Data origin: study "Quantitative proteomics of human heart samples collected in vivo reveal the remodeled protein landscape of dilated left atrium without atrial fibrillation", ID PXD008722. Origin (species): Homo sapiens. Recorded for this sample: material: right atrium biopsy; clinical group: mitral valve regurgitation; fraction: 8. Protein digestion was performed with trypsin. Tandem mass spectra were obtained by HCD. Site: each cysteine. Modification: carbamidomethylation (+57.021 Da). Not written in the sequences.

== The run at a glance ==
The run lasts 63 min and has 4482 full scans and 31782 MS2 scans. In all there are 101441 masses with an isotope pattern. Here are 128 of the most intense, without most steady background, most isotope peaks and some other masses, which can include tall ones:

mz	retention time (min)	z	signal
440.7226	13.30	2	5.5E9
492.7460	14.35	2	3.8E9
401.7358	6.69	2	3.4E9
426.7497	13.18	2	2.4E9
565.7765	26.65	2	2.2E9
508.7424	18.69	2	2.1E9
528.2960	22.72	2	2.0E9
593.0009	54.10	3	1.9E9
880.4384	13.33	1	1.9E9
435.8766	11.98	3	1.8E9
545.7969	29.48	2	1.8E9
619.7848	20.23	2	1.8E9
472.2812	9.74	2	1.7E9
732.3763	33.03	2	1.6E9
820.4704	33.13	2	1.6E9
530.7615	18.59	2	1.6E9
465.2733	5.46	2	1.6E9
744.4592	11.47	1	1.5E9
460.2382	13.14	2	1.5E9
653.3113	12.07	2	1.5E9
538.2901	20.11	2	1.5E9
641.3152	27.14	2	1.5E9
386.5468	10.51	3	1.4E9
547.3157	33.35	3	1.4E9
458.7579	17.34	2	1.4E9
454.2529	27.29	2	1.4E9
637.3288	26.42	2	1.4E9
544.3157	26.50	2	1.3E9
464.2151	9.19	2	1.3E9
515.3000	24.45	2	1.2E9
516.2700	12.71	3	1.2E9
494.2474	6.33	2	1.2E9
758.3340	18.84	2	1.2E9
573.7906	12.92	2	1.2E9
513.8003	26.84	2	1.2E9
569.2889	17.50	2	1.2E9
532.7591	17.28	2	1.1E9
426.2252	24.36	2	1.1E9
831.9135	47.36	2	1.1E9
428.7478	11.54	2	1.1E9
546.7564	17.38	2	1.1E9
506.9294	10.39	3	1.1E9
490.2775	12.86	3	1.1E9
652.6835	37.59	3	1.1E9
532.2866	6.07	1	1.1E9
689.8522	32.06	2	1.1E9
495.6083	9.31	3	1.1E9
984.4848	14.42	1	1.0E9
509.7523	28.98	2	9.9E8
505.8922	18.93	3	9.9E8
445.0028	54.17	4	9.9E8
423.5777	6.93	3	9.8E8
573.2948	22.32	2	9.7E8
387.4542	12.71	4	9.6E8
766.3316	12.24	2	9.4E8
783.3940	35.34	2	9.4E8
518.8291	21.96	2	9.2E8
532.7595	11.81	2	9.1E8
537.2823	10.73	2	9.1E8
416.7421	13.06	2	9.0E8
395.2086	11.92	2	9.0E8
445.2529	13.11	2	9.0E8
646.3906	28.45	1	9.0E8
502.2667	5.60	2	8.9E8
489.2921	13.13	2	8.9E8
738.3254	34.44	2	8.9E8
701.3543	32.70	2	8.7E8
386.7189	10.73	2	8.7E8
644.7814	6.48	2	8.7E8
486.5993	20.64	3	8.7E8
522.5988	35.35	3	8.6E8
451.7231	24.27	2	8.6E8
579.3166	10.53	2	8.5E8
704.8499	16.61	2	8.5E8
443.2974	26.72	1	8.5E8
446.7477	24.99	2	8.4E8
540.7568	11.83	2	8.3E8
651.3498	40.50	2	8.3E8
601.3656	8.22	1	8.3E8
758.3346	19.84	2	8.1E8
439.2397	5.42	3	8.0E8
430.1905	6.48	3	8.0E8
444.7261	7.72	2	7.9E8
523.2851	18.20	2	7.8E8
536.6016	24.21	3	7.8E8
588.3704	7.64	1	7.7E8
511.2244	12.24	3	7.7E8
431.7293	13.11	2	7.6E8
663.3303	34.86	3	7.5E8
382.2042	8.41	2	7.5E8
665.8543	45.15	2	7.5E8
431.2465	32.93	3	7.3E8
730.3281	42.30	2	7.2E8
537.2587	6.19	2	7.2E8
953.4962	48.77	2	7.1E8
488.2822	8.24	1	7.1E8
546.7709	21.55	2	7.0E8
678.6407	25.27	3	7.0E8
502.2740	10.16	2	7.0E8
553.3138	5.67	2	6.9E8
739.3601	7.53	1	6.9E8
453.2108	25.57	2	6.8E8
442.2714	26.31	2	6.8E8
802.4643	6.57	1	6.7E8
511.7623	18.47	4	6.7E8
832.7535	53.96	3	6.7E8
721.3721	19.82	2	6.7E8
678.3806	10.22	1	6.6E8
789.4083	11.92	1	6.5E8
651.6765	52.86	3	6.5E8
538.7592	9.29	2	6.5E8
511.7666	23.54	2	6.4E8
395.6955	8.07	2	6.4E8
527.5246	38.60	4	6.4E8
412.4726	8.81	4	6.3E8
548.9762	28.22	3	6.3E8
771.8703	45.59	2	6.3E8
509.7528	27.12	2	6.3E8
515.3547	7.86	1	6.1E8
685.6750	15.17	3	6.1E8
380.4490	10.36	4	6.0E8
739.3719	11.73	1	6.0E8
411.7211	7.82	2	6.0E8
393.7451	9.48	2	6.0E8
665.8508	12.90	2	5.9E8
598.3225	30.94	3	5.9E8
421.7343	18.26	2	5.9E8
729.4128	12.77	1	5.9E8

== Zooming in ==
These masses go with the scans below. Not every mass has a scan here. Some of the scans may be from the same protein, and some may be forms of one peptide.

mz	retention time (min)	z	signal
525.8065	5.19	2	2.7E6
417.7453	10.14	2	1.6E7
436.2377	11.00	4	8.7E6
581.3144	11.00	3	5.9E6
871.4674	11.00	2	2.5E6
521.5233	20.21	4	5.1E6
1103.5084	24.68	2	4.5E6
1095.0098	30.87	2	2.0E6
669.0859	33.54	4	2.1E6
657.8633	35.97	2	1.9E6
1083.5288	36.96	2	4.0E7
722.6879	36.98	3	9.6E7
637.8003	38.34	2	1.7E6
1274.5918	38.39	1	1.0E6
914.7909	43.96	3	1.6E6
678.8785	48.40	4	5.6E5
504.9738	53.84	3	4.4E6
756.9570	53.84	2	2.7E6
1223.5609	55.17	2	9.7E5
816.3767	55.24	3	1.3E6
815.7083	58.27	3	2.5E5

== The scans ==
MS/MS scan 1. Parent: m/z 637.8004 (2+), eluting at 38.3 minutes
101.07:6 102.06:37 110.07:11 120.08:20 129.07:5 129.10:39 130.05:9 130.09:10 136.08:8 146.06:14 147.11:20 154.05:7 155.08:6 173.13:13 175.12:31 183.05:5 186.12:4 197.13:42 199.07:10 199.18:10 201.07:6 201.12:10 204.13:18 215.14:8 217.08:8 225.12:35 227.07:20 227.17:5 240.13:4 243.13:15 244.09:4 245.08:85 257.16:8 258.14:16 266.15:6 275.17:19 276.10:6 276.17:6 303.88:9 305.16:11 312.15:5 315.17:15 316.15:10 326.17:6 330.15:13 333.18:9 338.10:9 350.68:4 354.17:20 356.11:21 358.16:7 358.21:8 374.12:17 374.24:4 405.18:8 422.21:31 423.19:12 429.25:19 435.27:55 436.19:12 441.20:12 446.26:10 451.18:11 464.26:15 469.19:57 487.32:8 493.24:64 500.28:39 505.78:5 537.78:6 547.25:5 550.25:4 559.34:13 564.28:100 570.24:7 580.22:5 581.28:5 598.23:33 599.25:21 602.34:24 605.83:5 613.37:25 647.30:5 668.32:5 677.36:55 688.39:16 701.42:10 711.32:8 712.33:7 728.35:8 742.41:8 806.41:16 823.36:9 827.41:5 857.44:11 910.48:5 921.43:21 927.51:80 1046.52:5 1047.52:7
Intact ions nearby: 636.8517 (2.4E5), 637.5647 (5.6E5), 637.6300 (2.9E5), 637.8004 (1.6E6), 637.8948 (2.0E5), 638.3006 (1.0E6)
What it could be:
1. [-17.0265]-QLEDELAAM[+15.9949]QK, confident, 99%
Annotation: 101.07 [imm. Q], 102.06 [imm. E], 129.10 [y1-H2O], 130.09 [y1-NH3], 147.11 [y1], 197.13 [a2], 225.12 [b2], 257.16 [y2-H2O], 258.14 [y2-NH3], 275.17 [y2], 326.17 [a3], 354.17 [b3], 356.11 [EDE-H2O internal], 358.16 [LED internal], 358.21 [y3-CH4SO], 374.12 [EDE internal], 405.18 [y3-NH3], 422.21 [y3], 429.25 [y4-CH4SO], 441.20 [a4], 451.18 [b4-H2O], 469.19 [b4], 493.24 [y4], 500.28 [y5-CH4SO], 547.25 [y5-NH3], 564.28 [y5], 570.24 [a5], 580.22 [b5-H2O], 598.23 [b5], 613.37 [y6-CH4SO], 677.36 [y6], 711.32 [b6], 742.41 [y7-CH4SO], 806.41 [y7], 857.44 [y8-CH4SO], 921.43 [y8]

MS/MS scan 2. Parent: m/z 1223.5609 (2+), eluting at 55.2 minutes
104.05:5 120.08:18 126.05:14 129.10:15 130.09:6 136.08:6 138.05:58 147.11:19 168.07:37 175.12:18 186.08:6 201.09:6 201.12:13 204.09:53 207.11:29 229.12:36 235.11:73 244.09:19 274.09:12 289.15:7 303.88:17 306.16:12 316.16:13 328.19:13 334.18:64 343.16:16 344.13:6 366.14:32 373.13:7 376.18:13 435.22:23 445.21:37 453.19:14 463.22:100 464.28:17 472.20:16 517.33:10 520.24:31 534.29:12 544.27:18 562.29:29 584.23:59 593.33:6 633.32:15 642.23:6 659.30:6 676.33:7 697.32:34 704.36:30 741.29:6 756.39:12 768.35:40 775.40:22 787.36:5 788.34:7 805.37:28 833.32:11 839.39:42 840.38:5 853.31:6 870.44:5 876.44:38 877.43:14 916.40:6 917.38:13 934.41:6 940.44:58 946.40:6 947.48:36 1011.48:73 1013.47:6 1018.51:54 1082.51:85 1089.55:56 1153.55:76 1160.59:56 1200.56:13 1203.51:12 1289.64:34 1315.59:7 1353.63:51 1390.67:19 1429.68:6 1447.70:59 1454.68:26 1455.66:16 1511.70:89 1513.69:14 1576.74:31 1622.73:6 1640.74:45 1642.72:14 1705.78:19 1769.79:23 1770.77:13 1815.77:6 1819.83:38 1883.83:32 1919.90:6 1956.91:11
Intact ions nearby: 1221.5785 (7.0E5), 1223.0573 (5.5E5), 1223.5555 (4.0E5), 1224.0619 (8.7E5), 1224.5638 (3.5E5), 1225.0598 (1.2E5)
What it could be:
1. SFVEVNEEGTEAAAATAAIMM[+15.9949]MR with an M+1 precursor, leaning, 80%
2. SFVEVNEEGTEAAAATAAIMMM[+15.9949]R with an M+1 precursor, doubtful, 15%
These differ only in where the modification sits.
Annotation under the best match: 104.05 [imm. M], 120.08 [imm. F], 175.12 [y1], 201.09 [EA internal], 201.12 [VE-CO internal], 207.11 [a2], 229.12 [VE internal], 235.11 [b2], 244.09 [NE internal], 306.16 [y2], 316.16 [b3-H2O], 328.19 [VEV internal], 334.18 [b3], 343.16 [EVN internal], 373.13 [NEE internal], 376.18 [FVE internal], 435.22 [a4], 445.21 [b4-H2O], 453.19 [y3], 463.22 [b4], 472.20 [EVNE internal], 520.24 [y4-CH4SO], 534.29 [a5], 544.27 [b5-H2O], 562.29 [b5], 584.23 [y4], 633.32 [y5-CH4SO], 659.30 [b6-NH3], 676.33 [b6], 697.32 [y5], 704.36 [y6-CH4SO], 768.35 [y6], 775.40 [y7-CH4SO], 787.36 [b7-H2O], 788.34 [b7-NH3], 805.37 [b7], 839.39 [y7], 876.44 [y8-CH4SO], 916.40 [b8-H2O], 917.38 [b8-NH3], 934.41 [b8], 940.44 [y8], 947.48 [y9-CH4SO], 1011.48 [y9], 1018.51 [y10-CH4SO], 1082.51 [y10], 1089.55 [y11-CH4SO], 1153.55 [y11], 1160.59 [y12-CH4SO], 1203.51 [b11-H2O], 1289.64 [y13-CH4SO], 1353.63 [y13], 1390.67 [y14-CH4SO], 1447.70 [y15-CH4SO], 1454.68 [y14], 1511.70 [y15], 1576.74 [y16-CH4SO], 1622.73 [y16-H2O], 1640.74 [y16], 1705.78 [y17-CH4SO], 1769.79 [y17], 1819.83 [y18-CH4SO], 1883.83 [y18]

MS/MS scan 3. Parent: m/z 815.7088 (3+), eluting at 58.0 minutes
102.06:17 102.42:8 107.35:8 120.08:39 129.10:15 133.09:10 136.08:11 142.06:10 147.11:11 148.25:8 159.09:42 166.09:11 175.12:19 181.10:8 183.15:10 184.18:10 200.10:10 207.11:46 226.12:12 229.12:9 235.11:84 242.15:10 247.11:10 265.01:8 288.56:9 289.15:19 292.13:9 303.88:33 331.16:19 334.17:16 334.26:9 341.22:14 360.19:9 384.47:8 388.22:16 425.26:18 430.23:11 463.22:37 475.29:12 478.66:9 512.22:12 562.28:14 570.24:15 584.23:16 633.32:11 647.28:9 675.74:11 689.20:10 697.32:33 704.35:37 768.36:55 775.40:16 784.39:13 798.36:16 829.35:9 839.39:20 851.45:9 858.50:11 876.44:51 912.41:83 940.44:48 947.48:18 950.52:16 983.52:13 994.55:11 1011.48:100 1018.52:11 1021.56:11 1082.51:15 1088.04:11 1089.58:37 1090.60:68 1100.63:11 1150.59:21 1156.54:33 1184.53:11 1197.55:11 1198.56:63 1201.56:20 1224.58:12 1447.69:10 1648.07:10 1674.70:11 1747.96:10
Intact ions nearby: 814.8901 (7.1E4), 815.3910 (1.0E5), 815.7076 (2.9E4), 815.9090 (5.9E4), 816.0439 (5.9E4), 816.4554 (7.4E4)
What it could be:
1. SFVEVNEEGTEAAAATAAIM[+15.9949]MMR, doubtful, 35%
2. SFVEVNEEGTEAAAATAAIMM[+15.9949]MR, doubtful, 35%
3. SFVEVNEEGTEAAAATAAIMMM[+15.9949]R, doubtful, 25%
These differ only in where the modification sits.
Annotation under the best match: 102.06 [imm. E], 120.08 [imm. F], 175.12 [y1], 207.11 [a2], 235.11 [b2], 334.17 [b3], 463.22 [b4], 562.28 [b5], 584.23 [y4], 633.32 [y5-CH4SO], 697.32 [y5], 704.35 [y6-CH4SO], 768.36 [y6], 775.40 [y7-CH4SO], 839.39 [y7], 876.44 [y8-CH4SO], 940.44 [y8], 947.48 [y9-CH4SO], 1011.48 [y9], 1082.51 [y10], 1224.58 [y12]

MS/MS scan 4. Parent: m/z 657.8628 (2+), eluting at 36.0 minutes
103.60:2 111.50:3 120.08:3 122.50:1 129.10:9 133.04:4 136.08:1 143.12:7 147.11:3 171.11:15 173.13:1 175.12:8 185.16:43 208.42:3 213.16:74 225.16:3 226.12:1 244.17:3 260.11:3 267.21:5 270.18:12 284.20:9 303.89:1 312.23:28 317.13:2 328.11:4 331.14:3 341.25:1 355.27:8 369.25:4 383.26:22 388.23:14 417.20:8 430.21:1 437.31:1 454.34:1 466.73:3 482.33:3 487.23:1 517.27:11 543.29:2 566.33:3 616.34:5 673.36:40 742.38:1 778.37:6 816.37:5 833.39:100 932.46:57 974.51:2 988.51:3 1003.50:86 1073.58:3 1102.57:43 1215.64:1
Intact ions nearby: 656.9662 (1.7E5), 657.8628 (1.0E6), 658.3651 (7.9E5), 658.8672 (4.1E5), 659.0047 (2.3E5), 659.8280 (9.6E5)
What it could be:
1. VLVAVCGVEGGVR, confident, 99%
Annotation: 133.04 [imm. C(cam)], 143.12 [VA-CO internal], 171.11 [VA internal], 175.12 [y1], 185.16 [a2], 213.16 [b2], 260.11 [VC internal], 270.18 [VAV internal], 284.20 [LVA internal], 312.23 [b3], 317.13 [VCG internal], 331.14 [AVC internal], 355.27 [a4], 383.26 [b4], 388.23 [y4], 417.20 [y8²⁺], 430.21 [VAVC internal], 454.34 [a5], 466.73 [y9²⁺], 482.33 [b5], 517.27 [y5], 616.34 [y6], 673.36 [y7], 816.37 [y8-NH3], 833.39 [y8], 932.46 [y9], 1003.50 [y10], 1102.57 [y11], 1215.64 [y12]

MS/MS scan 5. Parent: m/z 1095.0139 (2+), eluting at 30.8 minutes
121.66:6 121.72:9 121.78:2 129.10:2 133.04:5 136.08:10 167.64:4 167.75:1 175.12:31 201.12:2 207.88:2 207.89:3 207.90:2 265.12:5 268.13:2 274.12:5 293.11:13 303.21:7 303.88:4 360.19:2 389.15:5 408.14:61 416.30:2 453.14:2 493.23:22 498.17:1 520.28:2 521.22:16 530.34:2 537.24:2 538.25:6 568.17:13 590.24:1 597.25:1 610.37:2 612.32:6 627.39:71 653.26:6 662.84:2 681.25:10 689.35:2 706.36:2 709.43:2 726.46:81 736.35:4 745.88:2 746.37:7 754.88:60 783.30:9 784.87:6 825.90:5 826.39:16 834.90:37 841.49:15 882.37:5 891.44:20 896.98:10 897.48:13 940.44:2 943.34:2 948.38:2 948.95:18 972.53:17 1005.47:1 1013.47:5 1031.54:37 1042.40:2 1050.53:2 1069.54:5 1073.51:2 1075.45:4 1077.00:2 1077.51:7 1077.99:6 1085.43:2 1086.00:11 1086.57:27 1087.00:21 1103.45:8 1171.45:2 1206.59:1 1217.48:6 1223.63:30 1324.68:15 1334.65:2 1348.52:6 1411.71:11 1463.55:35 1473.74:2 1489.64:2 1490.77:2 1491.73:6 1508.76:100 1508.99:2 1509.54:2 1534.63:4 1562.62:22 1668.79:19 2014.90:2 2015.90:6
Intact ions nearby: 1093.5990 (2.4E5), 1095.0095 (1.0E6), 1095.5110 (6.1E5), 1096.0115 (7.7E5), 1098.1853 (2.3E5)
What it could be:
1. YEDICPSTHNMDVPNIKR, confident, 99%
Annotation: 133.04 [imm. C(cam)], 136.08 [imm. Y], 175.12 [y1], 265.12 [a2], 274.12 [IC internal], 293.11 [b2], 303.21 [y2], 389.15 [DIC internal], 408.14 [b3], 416.30 [y3], 493.23 [a4], 498.17 [HNMD internal], 521.22 [b4], 530.34 [y4], 537.24 [PSTHN internal], 610.37 [y5-NH3], 612.32 [y10²⁺], 627.39 [y5], 653.26 [a5], 662.84 [y11²⁺], 681.25 [b5], 706.36 [y12²⁺], 709.43 [y6-NH3], 726.46 [y6], 745.88 [y13-H2O²⁺], 746.37 [y13-NH3²⁺], 754.88 [y13²⁺], 825.90 [y14-H2O²⁺], 826.39 [y14-NH3²⁺], 834.90 [y14²⁺], 841.49 [y7], 891.44 [y15²⁺], 940.44 [y16-NH3²⁺], 948.38 [b8-H2O], 948.95 [y16²⁺], 972.53 [y8], 1013.47 [y17²⁺], 1069.54 [y9-NH3], 1075.45 [a9], 1085.43 [b9-H2O], 1086.00 [precursor-H2O²⁺], 1086.57 [y9], 1103.45 [b9], 1206.59 [y10-NH3], 1217.48 [b10], 1223.63 [y10], 1324.68 [y11], 1348.52 [b11], 1411.71 [y12], 1463.55 [b12], 1491.73 [y13-NH3], 1508.76 [y13], 1534.63 [a13], 1562.62 [b13], 1668.79 [y14], 2014.90 [b17]

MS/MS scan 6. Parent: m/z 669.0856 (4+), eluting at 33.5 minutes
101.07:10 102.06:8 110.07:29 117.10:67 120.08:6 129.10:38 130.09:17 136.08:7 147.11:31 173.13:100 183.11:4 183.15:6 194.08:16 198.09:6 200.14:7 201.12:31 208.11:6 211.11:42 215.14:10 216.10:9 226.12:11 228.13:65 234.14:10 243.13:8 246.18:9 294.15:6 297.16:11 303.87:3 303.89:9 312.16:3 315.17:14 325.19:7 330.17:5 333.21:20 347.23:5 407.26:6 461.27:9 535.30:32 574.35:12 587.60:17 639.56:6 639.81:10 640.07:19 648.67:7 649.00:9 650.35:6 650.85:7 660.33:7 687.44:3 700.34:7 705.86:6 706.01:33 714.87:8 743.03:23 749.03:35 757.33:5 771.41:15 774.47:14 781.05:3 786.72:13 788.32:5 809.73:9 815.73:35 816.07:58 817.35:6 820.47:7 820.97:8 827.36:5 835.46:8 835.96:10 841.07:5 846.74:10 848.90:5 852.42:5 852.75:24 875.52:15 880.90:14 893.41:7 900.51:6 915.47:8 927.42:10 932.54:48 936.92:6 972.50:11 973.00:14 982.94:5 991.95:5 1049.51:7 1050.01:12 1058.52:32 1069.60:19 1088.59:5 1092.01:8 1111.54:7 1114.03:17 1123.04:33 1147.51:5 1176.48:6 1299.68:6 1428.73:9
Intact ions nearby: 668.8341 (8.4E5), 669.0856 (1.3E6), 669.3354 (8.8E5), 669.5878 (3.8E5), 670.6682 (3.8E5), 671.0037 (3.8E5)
What it could be:
1. VQSIEGDNCKIETEHGTSILQSVK with an M+1 precursor, confident, 99%
Annotation: 101.07 [imm. Q], 102.06 [imm. E], 110.07 [imm. H], 129.10 [y1-H2O], 130.09 [y1-NH3], 147.11 [y1], 173.13 [SI-CO internal], 183.11 [SI-H2O internal], 198.09 [QS-H2O internal], 200.14 [a2], 201.12 [SI internal], 211.11 [b2-NH3], 215.14 [IE-CO internal], 216.10 [QS internal], 228.13 [b2], 243.13 [IE internal], 246.18 [y2], 297.16 [b3-H2O], 312.16 [SIE-H2O internal], 315.17 [b3], 330.17 [SIE internal], 333.21 [y3], 461.27 [y4], 535.30 [y10²⁺], 574.35 [y5], 648.67 [y17³⁺], 649.00 [y17³⁺ isotope], 650.35 [y12²⁺], 650.85 [y12²⁺ isotope], 687.44 [y6], 705.86 [y13-H2O²⁺], 706.01 [y19³⁺], 714.87 [y13²⁺], 749.03 [y20³⁺], 771.41 [y14²⁺], 774.47 [y7], 786.72 [y21³⁺], 815.73 [y22³⁺], 816.07 [y22³⁺ isotope], 835.46 [y15²⁺], 835.96 [y15²⁺ isotope], 875.52 [y8], 915.47 [y16²⁺], 932.54 [y9], 972.50 [y17²⁺], 973.00 [y17²⁺ isotope], 1049.51 [y19-H2O²⁺], 1050.01 [y19-NH3²⁺], 1058.52 [y19²⁺], 1069.60 [y10], 1114.03 [y20-H2O²⁺], 1123.04 [y20²⁺], 1299.68 [y12], 1428.73 [y13]

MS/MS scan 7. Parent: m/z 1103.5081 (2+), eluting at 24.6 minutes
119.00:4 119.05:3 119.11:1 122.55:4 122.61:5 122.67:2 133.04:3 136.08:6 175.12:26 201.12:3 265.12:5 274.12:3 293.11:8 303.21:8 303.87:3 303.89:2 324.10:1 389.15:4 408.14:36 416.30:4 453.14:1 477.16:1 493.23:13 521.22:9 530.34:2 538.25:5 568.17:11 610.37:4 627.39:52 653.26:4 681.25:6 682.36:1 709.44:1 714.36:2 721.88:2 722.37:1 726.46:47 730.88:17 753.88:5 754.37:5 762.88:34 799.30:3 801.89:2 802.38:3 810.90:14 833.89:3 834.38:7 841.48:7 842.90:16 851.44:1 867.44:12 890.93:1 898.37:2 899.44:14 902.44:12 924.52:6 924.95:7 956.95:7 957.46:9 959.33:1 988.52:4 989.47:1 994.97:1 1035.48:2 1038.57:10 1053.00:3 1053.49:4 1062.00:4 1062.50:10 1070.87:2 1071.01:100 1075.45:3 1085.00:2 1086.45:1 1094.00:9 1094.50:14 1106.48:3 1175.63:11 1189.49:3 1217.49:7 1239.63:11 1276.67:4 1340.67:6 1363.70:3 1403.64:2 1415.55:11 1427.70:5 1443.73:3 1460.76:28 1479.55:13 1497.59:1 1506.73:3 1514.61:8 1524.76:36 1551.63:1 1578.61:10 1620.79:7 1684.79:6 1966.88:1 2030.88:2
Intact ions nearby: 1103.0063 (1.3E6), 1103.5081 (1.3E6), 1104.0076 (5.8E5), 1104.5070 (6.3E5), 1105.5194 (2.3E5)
What it could be:
1. YEDICPSTHNM[+15.9949]DVPNIKR with an M+1 precursor, confident, 99%
Annotation: 133.04 [imm. C(cam)], 136.08 [imm. Y], 175.12 [y1], 265.12 [a2], 274.12 [IC internal], 293.11 [b2], 303.21 [y2], 389.15 [DIC internal], 408.14 [b3], 416.30 [y3], 493.23 [a4], 521.22 [b4], 530.34 [y4], 610.37 [y5-NH3], 627.39 [y5], 653.26 [a5], 681.25 [b5], 682.36 [y12-CH4SO²⁺], 709.44 [y6-NH3], 714.36 [y12²⁺], 726.46 [y6], 730.88 [y13-CH4SO²⁺], 753.88 [y13-H2O²⁺], 754.37 [y13-NH3²⁺], 762.88 [y13²⁺], 810.90 [y14-CH4SO²⁺], 833.89 [y14-H2O²⁺], 834.38 [y14-NH3²⁺], 841.48 [y7], 842.90 [y14²⁺], 867.44 [y15-CH4SO²⁺], 890.93 [y15-NH3²⁺], 899.44 [y15²⁺], 924.52 [y8-CH4SO], 924.95 [y16-CH4SO²⁺], 956.95 [y16²⁺], 957.46 [y16²⁺ isotope], 988.52 [y8], 1038.57 [y9-CH4SO], 1071.01 [precursor-CH4SO²⁺], 1094.00 [precursor-H2O²⁺], 1094.50 [precursor-NH3²⁺], 1175.63 [y10-CH4SO], 1189.49 [a10], 1217.49 [b10], 1239.63 [y10], 1276.67 [y11-CH4SO], 1340.67 [y11], 1363.70 [y12-CH4SO], 1415.55 [b12-CH4SO], 1427.70 [y12], 1460.76 [y13-CH4SO], 1479.55 [b12], 1506.73 [y13-H2O], 1514.61 [b13-CH4SO], 1524.76 [y13], 1578.61 [b13], 1620.79 [y14-CH4SO], 1684.79 [y14], 2030.88 [b17]

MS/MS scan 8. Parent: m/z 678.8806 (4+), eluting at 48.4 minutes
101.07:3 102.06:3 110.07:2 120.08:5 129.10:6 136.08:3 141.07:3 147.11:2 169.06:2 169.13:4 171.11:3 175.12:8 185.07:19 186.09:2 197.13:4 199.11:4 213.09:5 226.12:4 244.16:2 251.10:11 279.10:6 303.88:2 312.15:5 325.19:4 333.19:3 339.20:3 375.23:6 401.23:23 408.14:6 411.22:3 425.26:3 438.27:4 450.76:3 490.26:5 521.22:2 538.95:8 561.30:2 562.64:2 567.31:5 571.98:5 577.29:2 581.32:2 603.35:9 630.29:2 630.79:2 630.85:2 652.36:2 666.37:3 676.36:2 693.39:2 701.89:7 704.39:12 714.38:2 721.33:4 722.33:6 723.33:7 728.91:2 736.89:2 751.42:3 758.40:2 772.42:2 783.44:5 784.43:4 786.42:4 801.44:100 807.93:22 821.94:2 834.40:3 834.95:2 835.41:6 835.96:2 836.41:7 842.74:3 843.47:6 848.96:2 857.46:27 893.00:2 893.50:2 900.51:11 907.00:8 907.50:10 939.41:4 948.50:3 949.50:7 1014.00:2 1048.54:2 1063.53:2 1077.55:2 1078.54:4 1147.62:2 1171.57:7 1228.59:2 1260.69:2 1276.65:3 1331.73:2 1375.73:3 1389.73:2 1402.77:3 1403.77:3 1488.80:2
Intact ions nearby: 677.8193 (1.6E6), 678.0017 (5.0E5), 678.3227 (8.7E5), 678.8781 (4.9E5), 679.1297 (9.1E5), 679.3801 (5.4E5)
What it could be:
1. VPQIEVETHKVAAPDVVVPTLDTVR, confident, 99%
Annotation: 101.07 [imm. Q], 102.06 [imm. E], 110.07 [imm. H], 169.13 [a2], 171.11 [VA internal], 175.12 [y1], 197.13 [b2], 199.11 [PT internal], 213.09 [PD internal], 226.12 [PQ internal], 312.15 [PDV internal], 325.19 [b3], 339.20 [PQI internal], 375.23 [y3], 401.23 [y7²⁺], 411.22 [PDVV internal], 438.27 [b4], 450.76 [y8²⁺], 490.26 [y4], 538.95 [b15³⁺], 567.31 [b5], 571.98 [b16³⁺], 581.32 [b10²⁺], 603.35 [y5], 630.85 [b11²⁺], 666.37 [b6], 701.89 [b13²⁺], 704.39 [y6], 783.44 [y7-H2O], 784.43 [y7-NH3], 801.44 [y7], 807.93 [b15²⁺], 857.46 [b16²⁺], 900.51 [y8], 907.00 [b17²⁺], 907.50 [b17²⁺ isotope], 1260.69 [b11], 1331.73 [b12], 1402.77 [b13], 1403.77 [b13 isotope]

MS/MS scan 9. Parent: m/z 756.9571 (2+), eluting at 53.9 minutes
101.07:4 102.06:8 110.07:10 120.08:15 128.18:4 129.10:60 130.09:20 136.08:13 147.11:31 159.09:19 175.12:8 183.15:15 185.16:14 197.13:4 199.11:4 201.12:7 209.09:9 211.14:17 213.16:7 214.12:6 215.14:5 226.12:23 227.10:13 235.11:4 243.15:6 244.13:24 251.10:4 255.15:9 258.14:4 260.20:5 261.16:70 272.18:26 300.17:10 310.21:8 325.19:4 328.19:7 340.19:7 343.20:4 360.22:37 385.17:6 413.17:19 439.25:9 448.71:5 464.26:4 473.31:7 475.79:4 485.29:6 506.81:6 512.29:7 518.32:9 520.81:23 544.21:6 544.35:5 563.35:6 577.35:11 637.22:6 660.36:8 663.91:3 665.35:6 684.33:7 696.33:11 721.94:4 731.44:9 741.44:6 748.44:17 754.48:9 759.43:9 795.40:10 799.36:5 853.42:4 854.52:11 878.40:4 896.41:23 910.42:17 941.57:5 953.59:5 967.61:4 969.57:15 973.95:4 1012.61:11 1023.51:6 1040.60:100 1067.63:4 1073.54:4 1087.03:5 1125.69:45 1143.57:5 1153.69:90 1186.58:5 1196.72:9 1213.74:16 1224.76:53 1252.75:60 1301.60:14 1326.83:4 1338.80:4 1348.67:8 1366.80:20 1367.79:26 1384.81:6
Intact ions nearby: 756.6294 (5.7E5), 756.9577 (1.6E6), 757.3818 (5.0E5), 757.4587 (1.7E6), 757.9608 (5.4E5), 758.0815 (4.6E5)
What it could be:
1. WLGFRVPLAIVNK, confident, 99%
Annotation: 120.08 [imm. F], 129.10 [y1-H2O], 130.09 [y1-NH3], 147.11 [y1], 159.09 [imm. W], 183.15 [PL-CO internal], 185.16 [IV-CO internal], 197.13 [VP internal], 211.14 [PL internal], 213.16 [IV internal], 214.12 [VN internal], 243.15 [y2-H2O], 244.13 [y2-NH3], 261.16 [y2], 272.18 [a2], 300.17 [b2], 310.21 [VPL internal], 343.20 [y3-NH3], 360.22 [y3], 473.31 [y4], 485.29 [b8²⁺], 512.29 [b9-NH3²⁺], 520.81 [b9²⁺], 544.35 [y5], 577.35 [b10²⁺], 660.36 [b5], 663.91 [y12²⁺], 731.44 [a6], 748.44 [precursor-NH3²⁺], 754.48 [y7], 759.43 [b6], 941.57 [a8], 969.57 [b8], 1012.61 [a9], 1040.60 [b9], 1125.69 [a10], 1153.69 [b10], 1196.72 [y11-NH3], 1213.74 [y11], 1224.76 [a11], 1252.75 [b11], 1326.83 [y12], 1338.80 [a12], 1366.80 [b12], 1367.79 [b12 isotope]

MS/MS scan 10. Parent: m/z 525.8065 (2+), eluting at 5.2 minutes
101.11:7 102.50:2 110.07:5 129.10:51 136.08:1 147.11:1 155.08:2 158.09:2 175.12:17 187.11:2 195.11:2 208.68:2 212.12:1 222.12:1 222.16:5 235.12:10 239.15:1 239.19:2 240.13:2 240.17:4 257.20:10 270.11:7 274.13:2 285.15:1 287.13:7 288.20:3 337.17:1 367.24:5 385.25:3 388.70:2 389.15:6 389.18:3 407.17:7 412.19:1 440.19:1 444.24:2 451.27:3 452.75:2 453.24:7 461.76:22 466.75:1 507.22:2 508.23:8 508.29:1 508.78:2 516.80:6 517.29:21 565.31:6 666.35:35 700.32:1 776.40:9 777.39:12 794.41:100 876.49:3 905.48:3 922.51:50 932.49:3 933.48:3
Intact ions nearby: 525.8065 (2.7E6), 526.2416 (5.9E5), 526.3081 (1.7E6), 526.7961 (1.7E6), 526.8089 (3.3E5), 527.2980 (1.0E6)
What it could be:
1. KKQTNYLR, confident, 99%
Annotation: 101.11 [a1], 136.08 [imm. Y], 158.09 [y1-NH3], 175.12 [y1], 239.19 [b2-H2O], 240.17 [b2-NH3], 257.20 [b2], 288.20 [y2], 367.24 [b3-H2O], 385.25 [b3], 388.70 [y6-H2O²⁺], 451.27 [y3], 452.75 [y7-H2O²⁺], 453.24 [y7-NH3²⁺], 461.76 [y7²⁺], 507.22 [QTNY internal], 516.80 [precursor-H2O²⁺], 517.29 [precursor-NH3²⁺], 565.31 [y4], 666.35 [y5], 776.40 [y6-H2O], 777.39 [y6-NH3], 794.41 [y6], 876.49 [b7], 905.48 [y7-NH3], 922.51 [y7]

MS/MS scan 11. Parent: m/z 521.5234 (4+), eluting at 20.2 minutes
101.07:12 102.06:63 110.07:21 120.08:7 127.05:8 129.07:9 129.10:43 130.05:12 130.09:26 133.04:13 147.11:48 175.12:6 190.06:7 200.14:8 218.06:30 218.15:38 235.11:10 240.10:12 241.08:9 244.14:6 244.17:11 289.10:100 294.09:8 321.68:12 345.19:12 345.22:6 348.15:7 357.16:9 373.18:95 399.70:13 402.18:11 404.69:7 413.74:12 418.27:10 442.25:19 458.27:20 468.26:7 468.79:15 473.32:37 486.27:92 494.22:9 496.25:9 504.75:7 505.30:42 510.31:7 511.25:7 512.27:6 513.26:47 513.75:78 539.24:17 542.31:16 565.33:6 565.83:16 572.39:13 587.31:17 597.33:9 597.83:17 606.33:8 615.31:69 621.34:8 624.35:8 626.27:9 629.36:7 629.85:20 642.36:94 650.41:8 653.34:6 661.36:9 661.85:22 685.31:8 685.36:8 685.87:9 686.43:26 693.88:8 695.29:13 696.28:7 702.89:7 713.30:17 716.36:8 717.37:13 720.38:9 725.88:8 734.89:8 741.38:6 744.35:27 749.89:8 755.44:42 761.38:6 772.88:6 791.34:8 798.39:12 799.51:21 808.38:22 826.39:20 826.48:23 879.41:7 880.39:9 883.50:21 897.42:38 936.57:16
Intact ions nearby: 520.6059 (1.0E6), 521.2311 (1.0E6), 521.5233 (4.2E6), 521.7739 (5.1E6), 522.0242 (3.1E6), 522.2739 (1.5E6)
What it could be:
1. RSELEEQQM[+15.9949]HLNVGLRK, confident, 99%
Annotation: 101.07 [imm. Q], 102.06 [imm. E], 110.07 [imm. H], 129.10 [y1-H2O], 130.09 [y1-NH3], 147.11 [y1], 200.14 [y3-NH3²⁺], 244.14 [b2], 345.19 [a3], 373.18 [b3], 458.27 [a4], 468.26 [b4-H2O], 468.79 [y8²⁺], 473.32 [y4], 486.27 [b4], 510.31 [y9-CH4SO²⁺], 542.31 [y9²⁺], 572.39 [y5], 587.31 [a5], 597.83 [y10-NH3²⁺], 606.33 [y10²⁺], 615.31 [b5], 661.85 [y11-NH3²⁺], 686.43 [y6], 702.89 [y12-CH4SO²⁺], 716.36 [a6], 725.88 [y12-H2O²⁺], 734.89 [y12²⁺], 744.35 [b6], 799.51 [y7], 936.57 [y8]

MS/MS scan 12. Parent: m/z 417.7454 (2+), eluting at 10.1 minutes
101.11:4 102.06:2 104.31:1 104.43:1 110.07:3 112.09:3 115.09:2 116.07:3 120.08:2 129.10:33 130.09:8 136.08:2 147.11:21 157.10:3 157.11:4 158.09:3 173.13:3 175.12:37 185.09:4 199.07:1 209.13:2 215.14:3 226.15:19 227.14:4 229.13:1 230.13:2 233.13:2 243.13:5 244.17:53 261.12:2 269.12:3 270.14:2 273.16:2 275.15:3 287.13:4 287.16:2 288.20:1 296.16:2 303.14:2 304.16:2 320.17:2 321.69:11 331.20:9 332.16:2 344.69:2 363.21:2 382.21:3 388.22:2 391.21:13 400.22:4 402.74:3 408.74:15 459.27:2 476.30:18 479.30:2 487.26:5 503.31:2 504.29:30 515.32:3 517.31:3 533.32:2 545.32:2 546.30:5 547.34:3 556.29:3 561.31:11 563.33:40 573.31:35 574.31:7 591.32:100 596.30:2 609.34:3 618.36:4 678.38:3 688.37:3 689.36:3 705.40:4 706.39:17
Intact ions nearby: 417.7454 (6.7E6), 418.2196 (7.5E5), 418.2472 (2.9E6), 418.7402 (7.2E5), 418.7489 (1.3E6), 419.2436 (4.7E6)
What it could be:
1. RYALSPK, confident, 99%
Annotation: 101.11 [imm. K], 112.09 [imm. R-NH3], 129.10 [y1-H2O], 130.09 [y1-NH3], 136.08 [imm. Y], 147.11 [y1], 157.10 [SP-CO internal], 185.09 [SP internal], 226.15 [y2-H2O], 227.14 [y2-NH3], 244.17 [y2], 287.16 [b5-H2O²⁺], 296.16 [b5²⁺], 303.14 [b2-NH3], 320.17 [b2], 331.20 [y3], 344.69 [b6²⁺], 363.21 [a3], 391.21 [b3], 408.74 [precursor-H2O²⁺], 476.30 [a4], 487.26 [b4-NH3], 504.29 [b4], 515.32 [y5], 563.33 [a5], 573.31 [b5-H2O], 591.32 [b5], 678.38 [y6], 688.37 [b6]

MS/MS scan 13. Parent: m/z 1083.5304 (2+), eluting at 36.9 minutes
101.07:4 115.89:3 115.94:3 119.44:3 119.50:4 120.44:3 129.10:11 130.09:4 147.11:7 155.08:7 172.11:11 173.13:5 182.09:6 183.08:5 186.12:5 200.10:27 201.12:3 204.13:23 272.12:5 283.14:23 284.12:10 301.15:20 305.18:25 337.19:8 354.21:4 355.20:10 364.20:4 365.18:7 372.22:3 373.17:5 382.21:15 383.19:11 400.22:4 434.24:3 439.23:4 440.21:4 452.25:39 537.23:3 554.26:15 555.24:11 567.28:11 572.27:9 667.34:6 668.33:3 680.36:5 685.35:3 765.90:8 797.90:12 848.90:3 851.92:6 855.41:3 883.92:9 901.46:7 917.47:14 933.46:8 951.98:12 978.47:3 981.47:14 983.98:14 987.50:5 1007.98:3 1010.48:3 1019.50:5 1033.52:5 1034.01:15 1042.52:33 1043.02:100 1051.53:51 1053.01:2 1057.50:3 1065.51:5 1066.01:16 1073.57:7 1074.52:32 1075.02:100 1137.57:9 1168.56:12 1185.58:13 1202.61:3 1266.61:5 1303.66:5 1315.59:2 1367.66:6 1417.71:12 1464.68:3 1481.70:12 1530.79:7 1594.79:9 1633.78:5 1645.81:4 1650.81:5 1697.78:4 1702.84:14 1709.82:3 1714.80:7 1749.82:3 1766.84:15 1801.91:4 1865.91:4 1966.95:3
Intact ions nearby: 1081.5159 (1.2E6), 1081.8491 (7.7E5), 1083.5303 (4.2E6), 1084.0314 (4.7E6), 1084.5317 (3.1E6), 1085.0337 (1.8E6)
What it could be:
1. QATVGDINTERPGM[+15.9949]LDFTGK, confident, 99%
Annotation: 101.07 [a1], 129.10 [y1-H2O], 130.09 [y1-NH3], 147.11 [y1], 155.08 [PG internal], 172.11 [a2], 173.13 [TV-CO internal], 182.09 [b2-H2O], 183.08 [b2-NH3], 186.12 [y2-H2O], 200.10 [b2], 201.12 [TV internal], 204.13 [y2], 272.12 [VGD internal], 283.14 [b3-H2O], 284.12 [b3-NH3], 301.15 [b3], 305.18 [y3], 372.22 [a4], 373.17 [TVGD internal], 382.21 [b4-H2O], 383.19 [b4-NH3], 400.22 [b4], 434.24 [y4-H2O], 439.23 [b5-H2O], 440.21 [b5-NH3], 452.25 [y4], 554.26 [b6-H2O], 555.24 [b6-NH3], 567.28 [y5], 572.27 [b6], 667.34 [b7-H2O], 668.33 [b7-NH3], 680.36 [y6], 685.35 [b7], 765.90 [y14-CH4SO²⁺], 797.90 [y14²⁺], 848.90 [b16-H2O²⁺], 851.92 [y16-CH4SO²⁺], 855.41 [y15²⁺], 883.92 [y16²⁺], 901.46 [y17-CH4SO²⁺], 917.47 [y9-CH4SO], 933.46 [y17²⁺], 951.98 [y18-CH4SO²⁺], 981.47 [y9], 983.98 [y18²⁺], 987.50 [y19-CH4SO²⁺], 1010.48 [b19²⁺], 1019.50 [y19²⁺], 1051.53 [precursor-CH4SO²⁺], 1073.57 [y10-CH4SO], 1074.52 [precursor-H2O²⁺], 1075.02 [precursor-NH3²⁺], 1137.57 [y10], 1168.56 [b11-NH3], 1185.58 [b11], 1202.61 [y11-CH4SO], 1266.61 [y11], 1303.66 [y12-CH4SO], 1367.66 [y12], 1417.71 [y13-CH4SO], 1464.68 [y13-NH3], 1481.70 [y13], 1530.79 [y14-CH4SO], 1594.79 [y14], 1645.81 [y15-CH4SO], 1650.81 [b16-CH4SO], 1697.78 [b16-NH3], 1702.84 [y16-CH4SO], 1709.82 [y15], 1714.80 [b16], 1749.82 [y16-NH3], 1766.84 [y16], 1801.91 [y17-CH4SO], 1865.91 [y17], 1966.95 [y18]

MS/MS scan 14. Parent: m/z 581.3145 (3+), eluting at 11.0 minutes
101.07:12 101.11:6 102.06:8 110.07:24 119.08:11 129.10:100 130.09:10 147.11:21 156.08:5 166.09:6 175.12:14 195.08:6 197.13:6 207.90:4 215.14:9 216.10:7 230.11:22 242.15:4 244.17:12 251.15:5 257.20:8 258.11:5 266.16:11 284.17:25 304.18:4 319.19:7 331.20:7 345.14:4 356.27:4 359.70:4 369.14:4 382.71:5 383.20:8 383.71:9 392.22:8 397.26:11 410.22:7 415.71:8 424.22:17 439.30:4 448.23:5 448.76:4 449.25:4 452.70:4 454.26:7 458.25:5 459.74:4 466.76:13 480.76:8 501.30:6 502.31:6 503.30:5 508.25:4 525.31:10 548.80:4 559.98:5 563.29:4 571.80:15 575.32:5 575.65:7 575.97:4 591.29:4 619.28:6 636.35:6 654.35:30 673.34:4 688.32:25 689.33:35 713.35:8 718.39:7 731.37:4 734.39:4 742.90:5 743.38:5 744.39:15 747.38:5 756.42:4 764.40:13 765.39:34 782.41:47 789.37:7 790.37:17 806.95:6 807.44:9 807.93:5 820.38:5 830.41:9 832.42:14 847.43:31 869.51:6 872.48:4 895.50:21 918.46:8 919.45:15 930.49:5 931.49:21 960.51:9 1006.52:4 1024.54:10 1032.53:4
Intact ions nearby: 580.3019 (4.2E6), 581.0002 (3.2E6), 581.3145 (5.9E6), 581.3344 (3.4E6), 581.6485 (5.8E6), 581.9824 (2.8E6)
What it could be:
1. KKVM[+15.9949]SQEIQEQLHK, confident, 99%
Annotation: 101.07 [imm. Q], 101.11 [a1], 102.06 [imm. E], 110.07 [imm. H], 129.10 [b2²⁺], 130.09 [y1-NH3], 147.11 [y1], 216.10 [SQ internal], 230.11 [QE-CO internal], 242.15 [IQ internal], 251.15 [LH internal], 257.20 [b2], 258.11 [QE internal], 266.16 [y2-H2O], 284.17 [y2], 345.14 [SQE internal], 356.27 [b3], 359.70 [b6²⁺], 382.71 [y6-H2O²⁺], 383.20 [y6-NH3²⁺], 397.26 [y3], 415.71 [b7-NH3²⁺], 424.22 [b7²⁺], 439.30 [b4-CH4SO], 480.76 [b8²⁺], 503.30 [b4], 508.25 [EQLH internal], 525.31 [y4], 559.98 [precursor-CH4SO³⁺], 654.35 [y5], 673.34 [b11²⁺], 718.39 [b6], 764.40 [y6-H2O], 765.39 [y6-NH3], 782.41 [y6], 830.41 [b7-NH3], 847.43 [b7], 895.50 [y7], 960.51 [b8], 1024.54 [y8]

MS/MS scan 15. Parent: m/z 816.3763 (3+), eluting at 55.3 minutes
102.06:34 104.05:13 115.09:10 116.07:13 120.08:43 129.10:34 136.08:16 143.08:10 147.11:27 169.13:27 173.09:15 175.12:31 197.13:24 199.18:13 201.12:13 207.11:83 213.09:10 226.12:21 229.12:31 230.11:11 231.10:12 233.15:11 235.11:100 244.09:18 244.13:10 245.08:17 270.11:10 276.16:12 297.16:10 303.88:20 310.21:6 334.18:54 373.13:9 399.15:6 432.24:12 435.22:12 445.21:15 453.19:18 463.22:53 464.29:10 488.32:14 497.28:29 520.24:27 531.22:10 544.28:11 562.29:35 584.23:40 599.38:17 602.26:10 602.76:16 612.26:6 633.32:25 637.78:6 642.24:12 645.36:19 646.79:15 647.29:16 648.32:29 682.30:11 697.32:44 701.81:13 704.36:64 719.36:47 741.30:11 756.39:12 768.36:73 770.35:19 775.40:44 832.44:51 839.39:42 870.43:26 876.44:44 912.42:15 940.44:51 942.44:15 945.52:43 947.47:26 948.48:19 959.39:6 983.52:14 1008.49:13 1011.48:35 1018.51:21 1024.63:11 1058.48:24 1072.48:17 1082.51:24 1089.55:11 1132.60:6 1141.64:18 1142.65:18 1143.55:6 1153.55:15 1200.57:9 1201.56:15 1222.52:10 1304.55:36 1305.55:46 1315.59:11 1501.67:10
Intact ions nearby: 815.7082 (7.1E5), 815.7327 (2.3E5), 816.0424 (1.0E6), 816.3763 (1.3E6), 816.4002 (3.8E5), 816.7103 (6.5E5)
What it could be:
1. SFVEVNEEGTEAAAATAAIMMM[+15.9949]R with an M+2 precursor, tentative, 55%
2. SFVEVNEEGTEAAAATAAIMM[+15.9949]MR with an M+2 precursor, tentative, 45%
These differ only in where the modification sits.
Annotation under the best match: 102.06 [imm. E], 104.05 [imm. M], 120.08 [imm. F], 175.12 [y1], 207.11 [a2], 226.12 [AAT-H2O internal], 235.11 [b2], 244.13 [AAT internal], 334.18 [b3], 373.13 [NEE internal], 435.22 [a4], 445.21 [b4-H2O], 453.19 [y3], 463.22 [b4], 520.24 [y4-CH4SO], 544.28 [b5-H2O], 562.29 [b5], 584.23 [y4], 633.32 [y5-CH4SO], 697.32 [y5], 704.36 [y6-CH4SO], 768.36 [y6], 775.40 [y7-CH4SO], 839.39 [y7], 876.44 [y8-CH4SO], 940.44 [y8], 1011.48 [y9], 1018.51 [y10-CH4SO], 1082.51 [y10], 1089.55 [y11-CH4SO], 1153.55 [y11]

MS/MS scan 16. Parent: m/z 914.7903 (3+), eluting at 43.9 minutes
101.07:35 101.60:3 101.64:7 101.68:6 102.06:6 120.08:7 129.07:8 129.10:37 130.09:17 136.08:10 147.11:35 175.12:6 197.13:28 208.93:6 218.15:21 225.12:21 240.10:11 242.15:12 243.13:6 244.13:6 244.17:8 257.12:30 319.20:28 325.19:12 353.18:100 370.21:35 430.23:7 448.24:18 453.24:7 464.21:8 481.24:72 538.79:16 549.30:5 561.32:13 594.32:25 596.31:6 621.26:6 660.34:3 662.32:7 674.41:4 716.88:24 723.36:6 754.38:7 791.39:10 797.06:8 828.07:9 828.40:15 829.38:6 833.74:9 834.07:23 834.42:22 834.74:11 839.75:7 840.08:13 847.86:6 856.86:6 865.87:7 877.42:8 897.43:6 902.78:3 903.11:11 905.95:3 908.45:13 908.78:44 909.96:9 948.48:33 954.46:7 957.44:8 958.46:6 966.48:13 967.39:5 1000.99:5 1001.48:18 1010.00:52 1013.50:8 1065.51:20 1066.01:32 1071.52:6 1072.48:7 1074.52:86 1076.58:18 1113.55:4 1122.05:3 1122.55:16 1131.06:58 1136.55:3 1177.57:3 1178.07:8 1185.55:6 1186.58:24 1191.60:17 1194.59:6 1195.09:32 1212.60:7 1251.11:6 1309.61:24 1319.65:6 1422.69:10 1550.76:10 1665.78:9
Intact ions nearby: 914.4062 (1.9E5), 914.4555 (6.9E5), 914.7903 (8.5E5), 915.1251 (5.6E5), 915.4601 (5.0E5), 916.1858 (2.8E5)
What it could be: unidentified

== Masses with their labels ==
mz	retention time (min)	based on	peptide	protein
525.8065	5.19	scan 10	KKQTNYLR	DYNC1H1
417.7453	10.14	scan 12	RYALSPK	FAM98B
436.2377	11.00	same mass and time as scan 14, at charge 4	KKVM[+15.9949]SQEIQEQLHK	DYNC1H1
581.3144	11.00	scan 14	KKVM[+15.9949]SQEIQEQLHK	DYNC1H1
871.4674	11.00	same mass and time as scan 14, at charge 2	KKVM[+15.9949]SQEIQEQLHK	DYNC1H1
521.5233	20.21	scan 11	RSELEEQQM[+15.9949]HLNVGLRK	DYNC1H1
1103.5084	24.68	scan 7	YEDICPSTHNM[+15.9949]DVPNIKR with an M+1 precursor	EIF5A (or a close relative)
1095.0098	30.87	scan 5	YEDICPSTHNMDVPNIKR	EIF5A (or a close relative)
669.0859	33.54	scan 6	VQSIEGDNCKIETEHGTSILQSVK with an M+1 precursor	FAM185A
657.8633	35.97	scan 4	VLVAVCGVEGGVR	FAM185A
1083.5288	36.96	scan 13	QATVGDINTERPGM[+15.9949]LDFTGK	DBI
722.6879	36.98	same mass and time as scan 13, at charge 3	QATVGDINTERPGM[+15.9949]LDFTGK	DBI
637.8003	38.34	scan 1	[-17.0265]-QLEDELAAM[+15.9949]QK	TPM3
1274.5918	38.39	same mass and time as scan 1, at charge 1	[-17.0265]-QLEDELAAM[+15.9949]QK	TPM3
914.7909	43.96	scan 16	not assigned	-
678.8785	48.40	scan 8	VPQIEVETHKVAAPDVVVPTLDTVR	DYNC1H1
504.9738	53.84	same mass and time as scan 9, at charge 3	WLGFRVPLAIVNK	DYNC1H1
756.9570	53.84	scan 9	WLGFRVPLAIVNK	DYNC1H1
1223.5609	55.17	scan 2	SFVEVNEEGTEAAAATAAIMM[+15.9949]MR with an M+1 precursor (site uncertain)	SERPINB6
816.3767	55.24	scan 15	SFVEVNEEGTEAAAATAAIMMM[+15.9949]R with an M+2 precursor (site uncertain)	SERPINB6
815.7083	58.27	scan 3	SFVEVNEEGTEAAAATAAIM[+15.9949]MMR (site uncertain)	SERPINB6

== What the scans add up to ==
- Scans 4 and 6: 2 peptides of Protein FAM185A (FAM185A, Q8N0U4). These scans cover residues 101-113 and 164-187 of its 392 residues.
- Scans 8, 9, 10, 11 and 14: 5 peptides of Cytoplasmic dynein 1 heavy chain 1 (DYNC1H1, Q14204). These scans cover residues 755-767, 2552-2576, 3191-3207, 3253-3266 and 4442-4449 of its 4646 residues.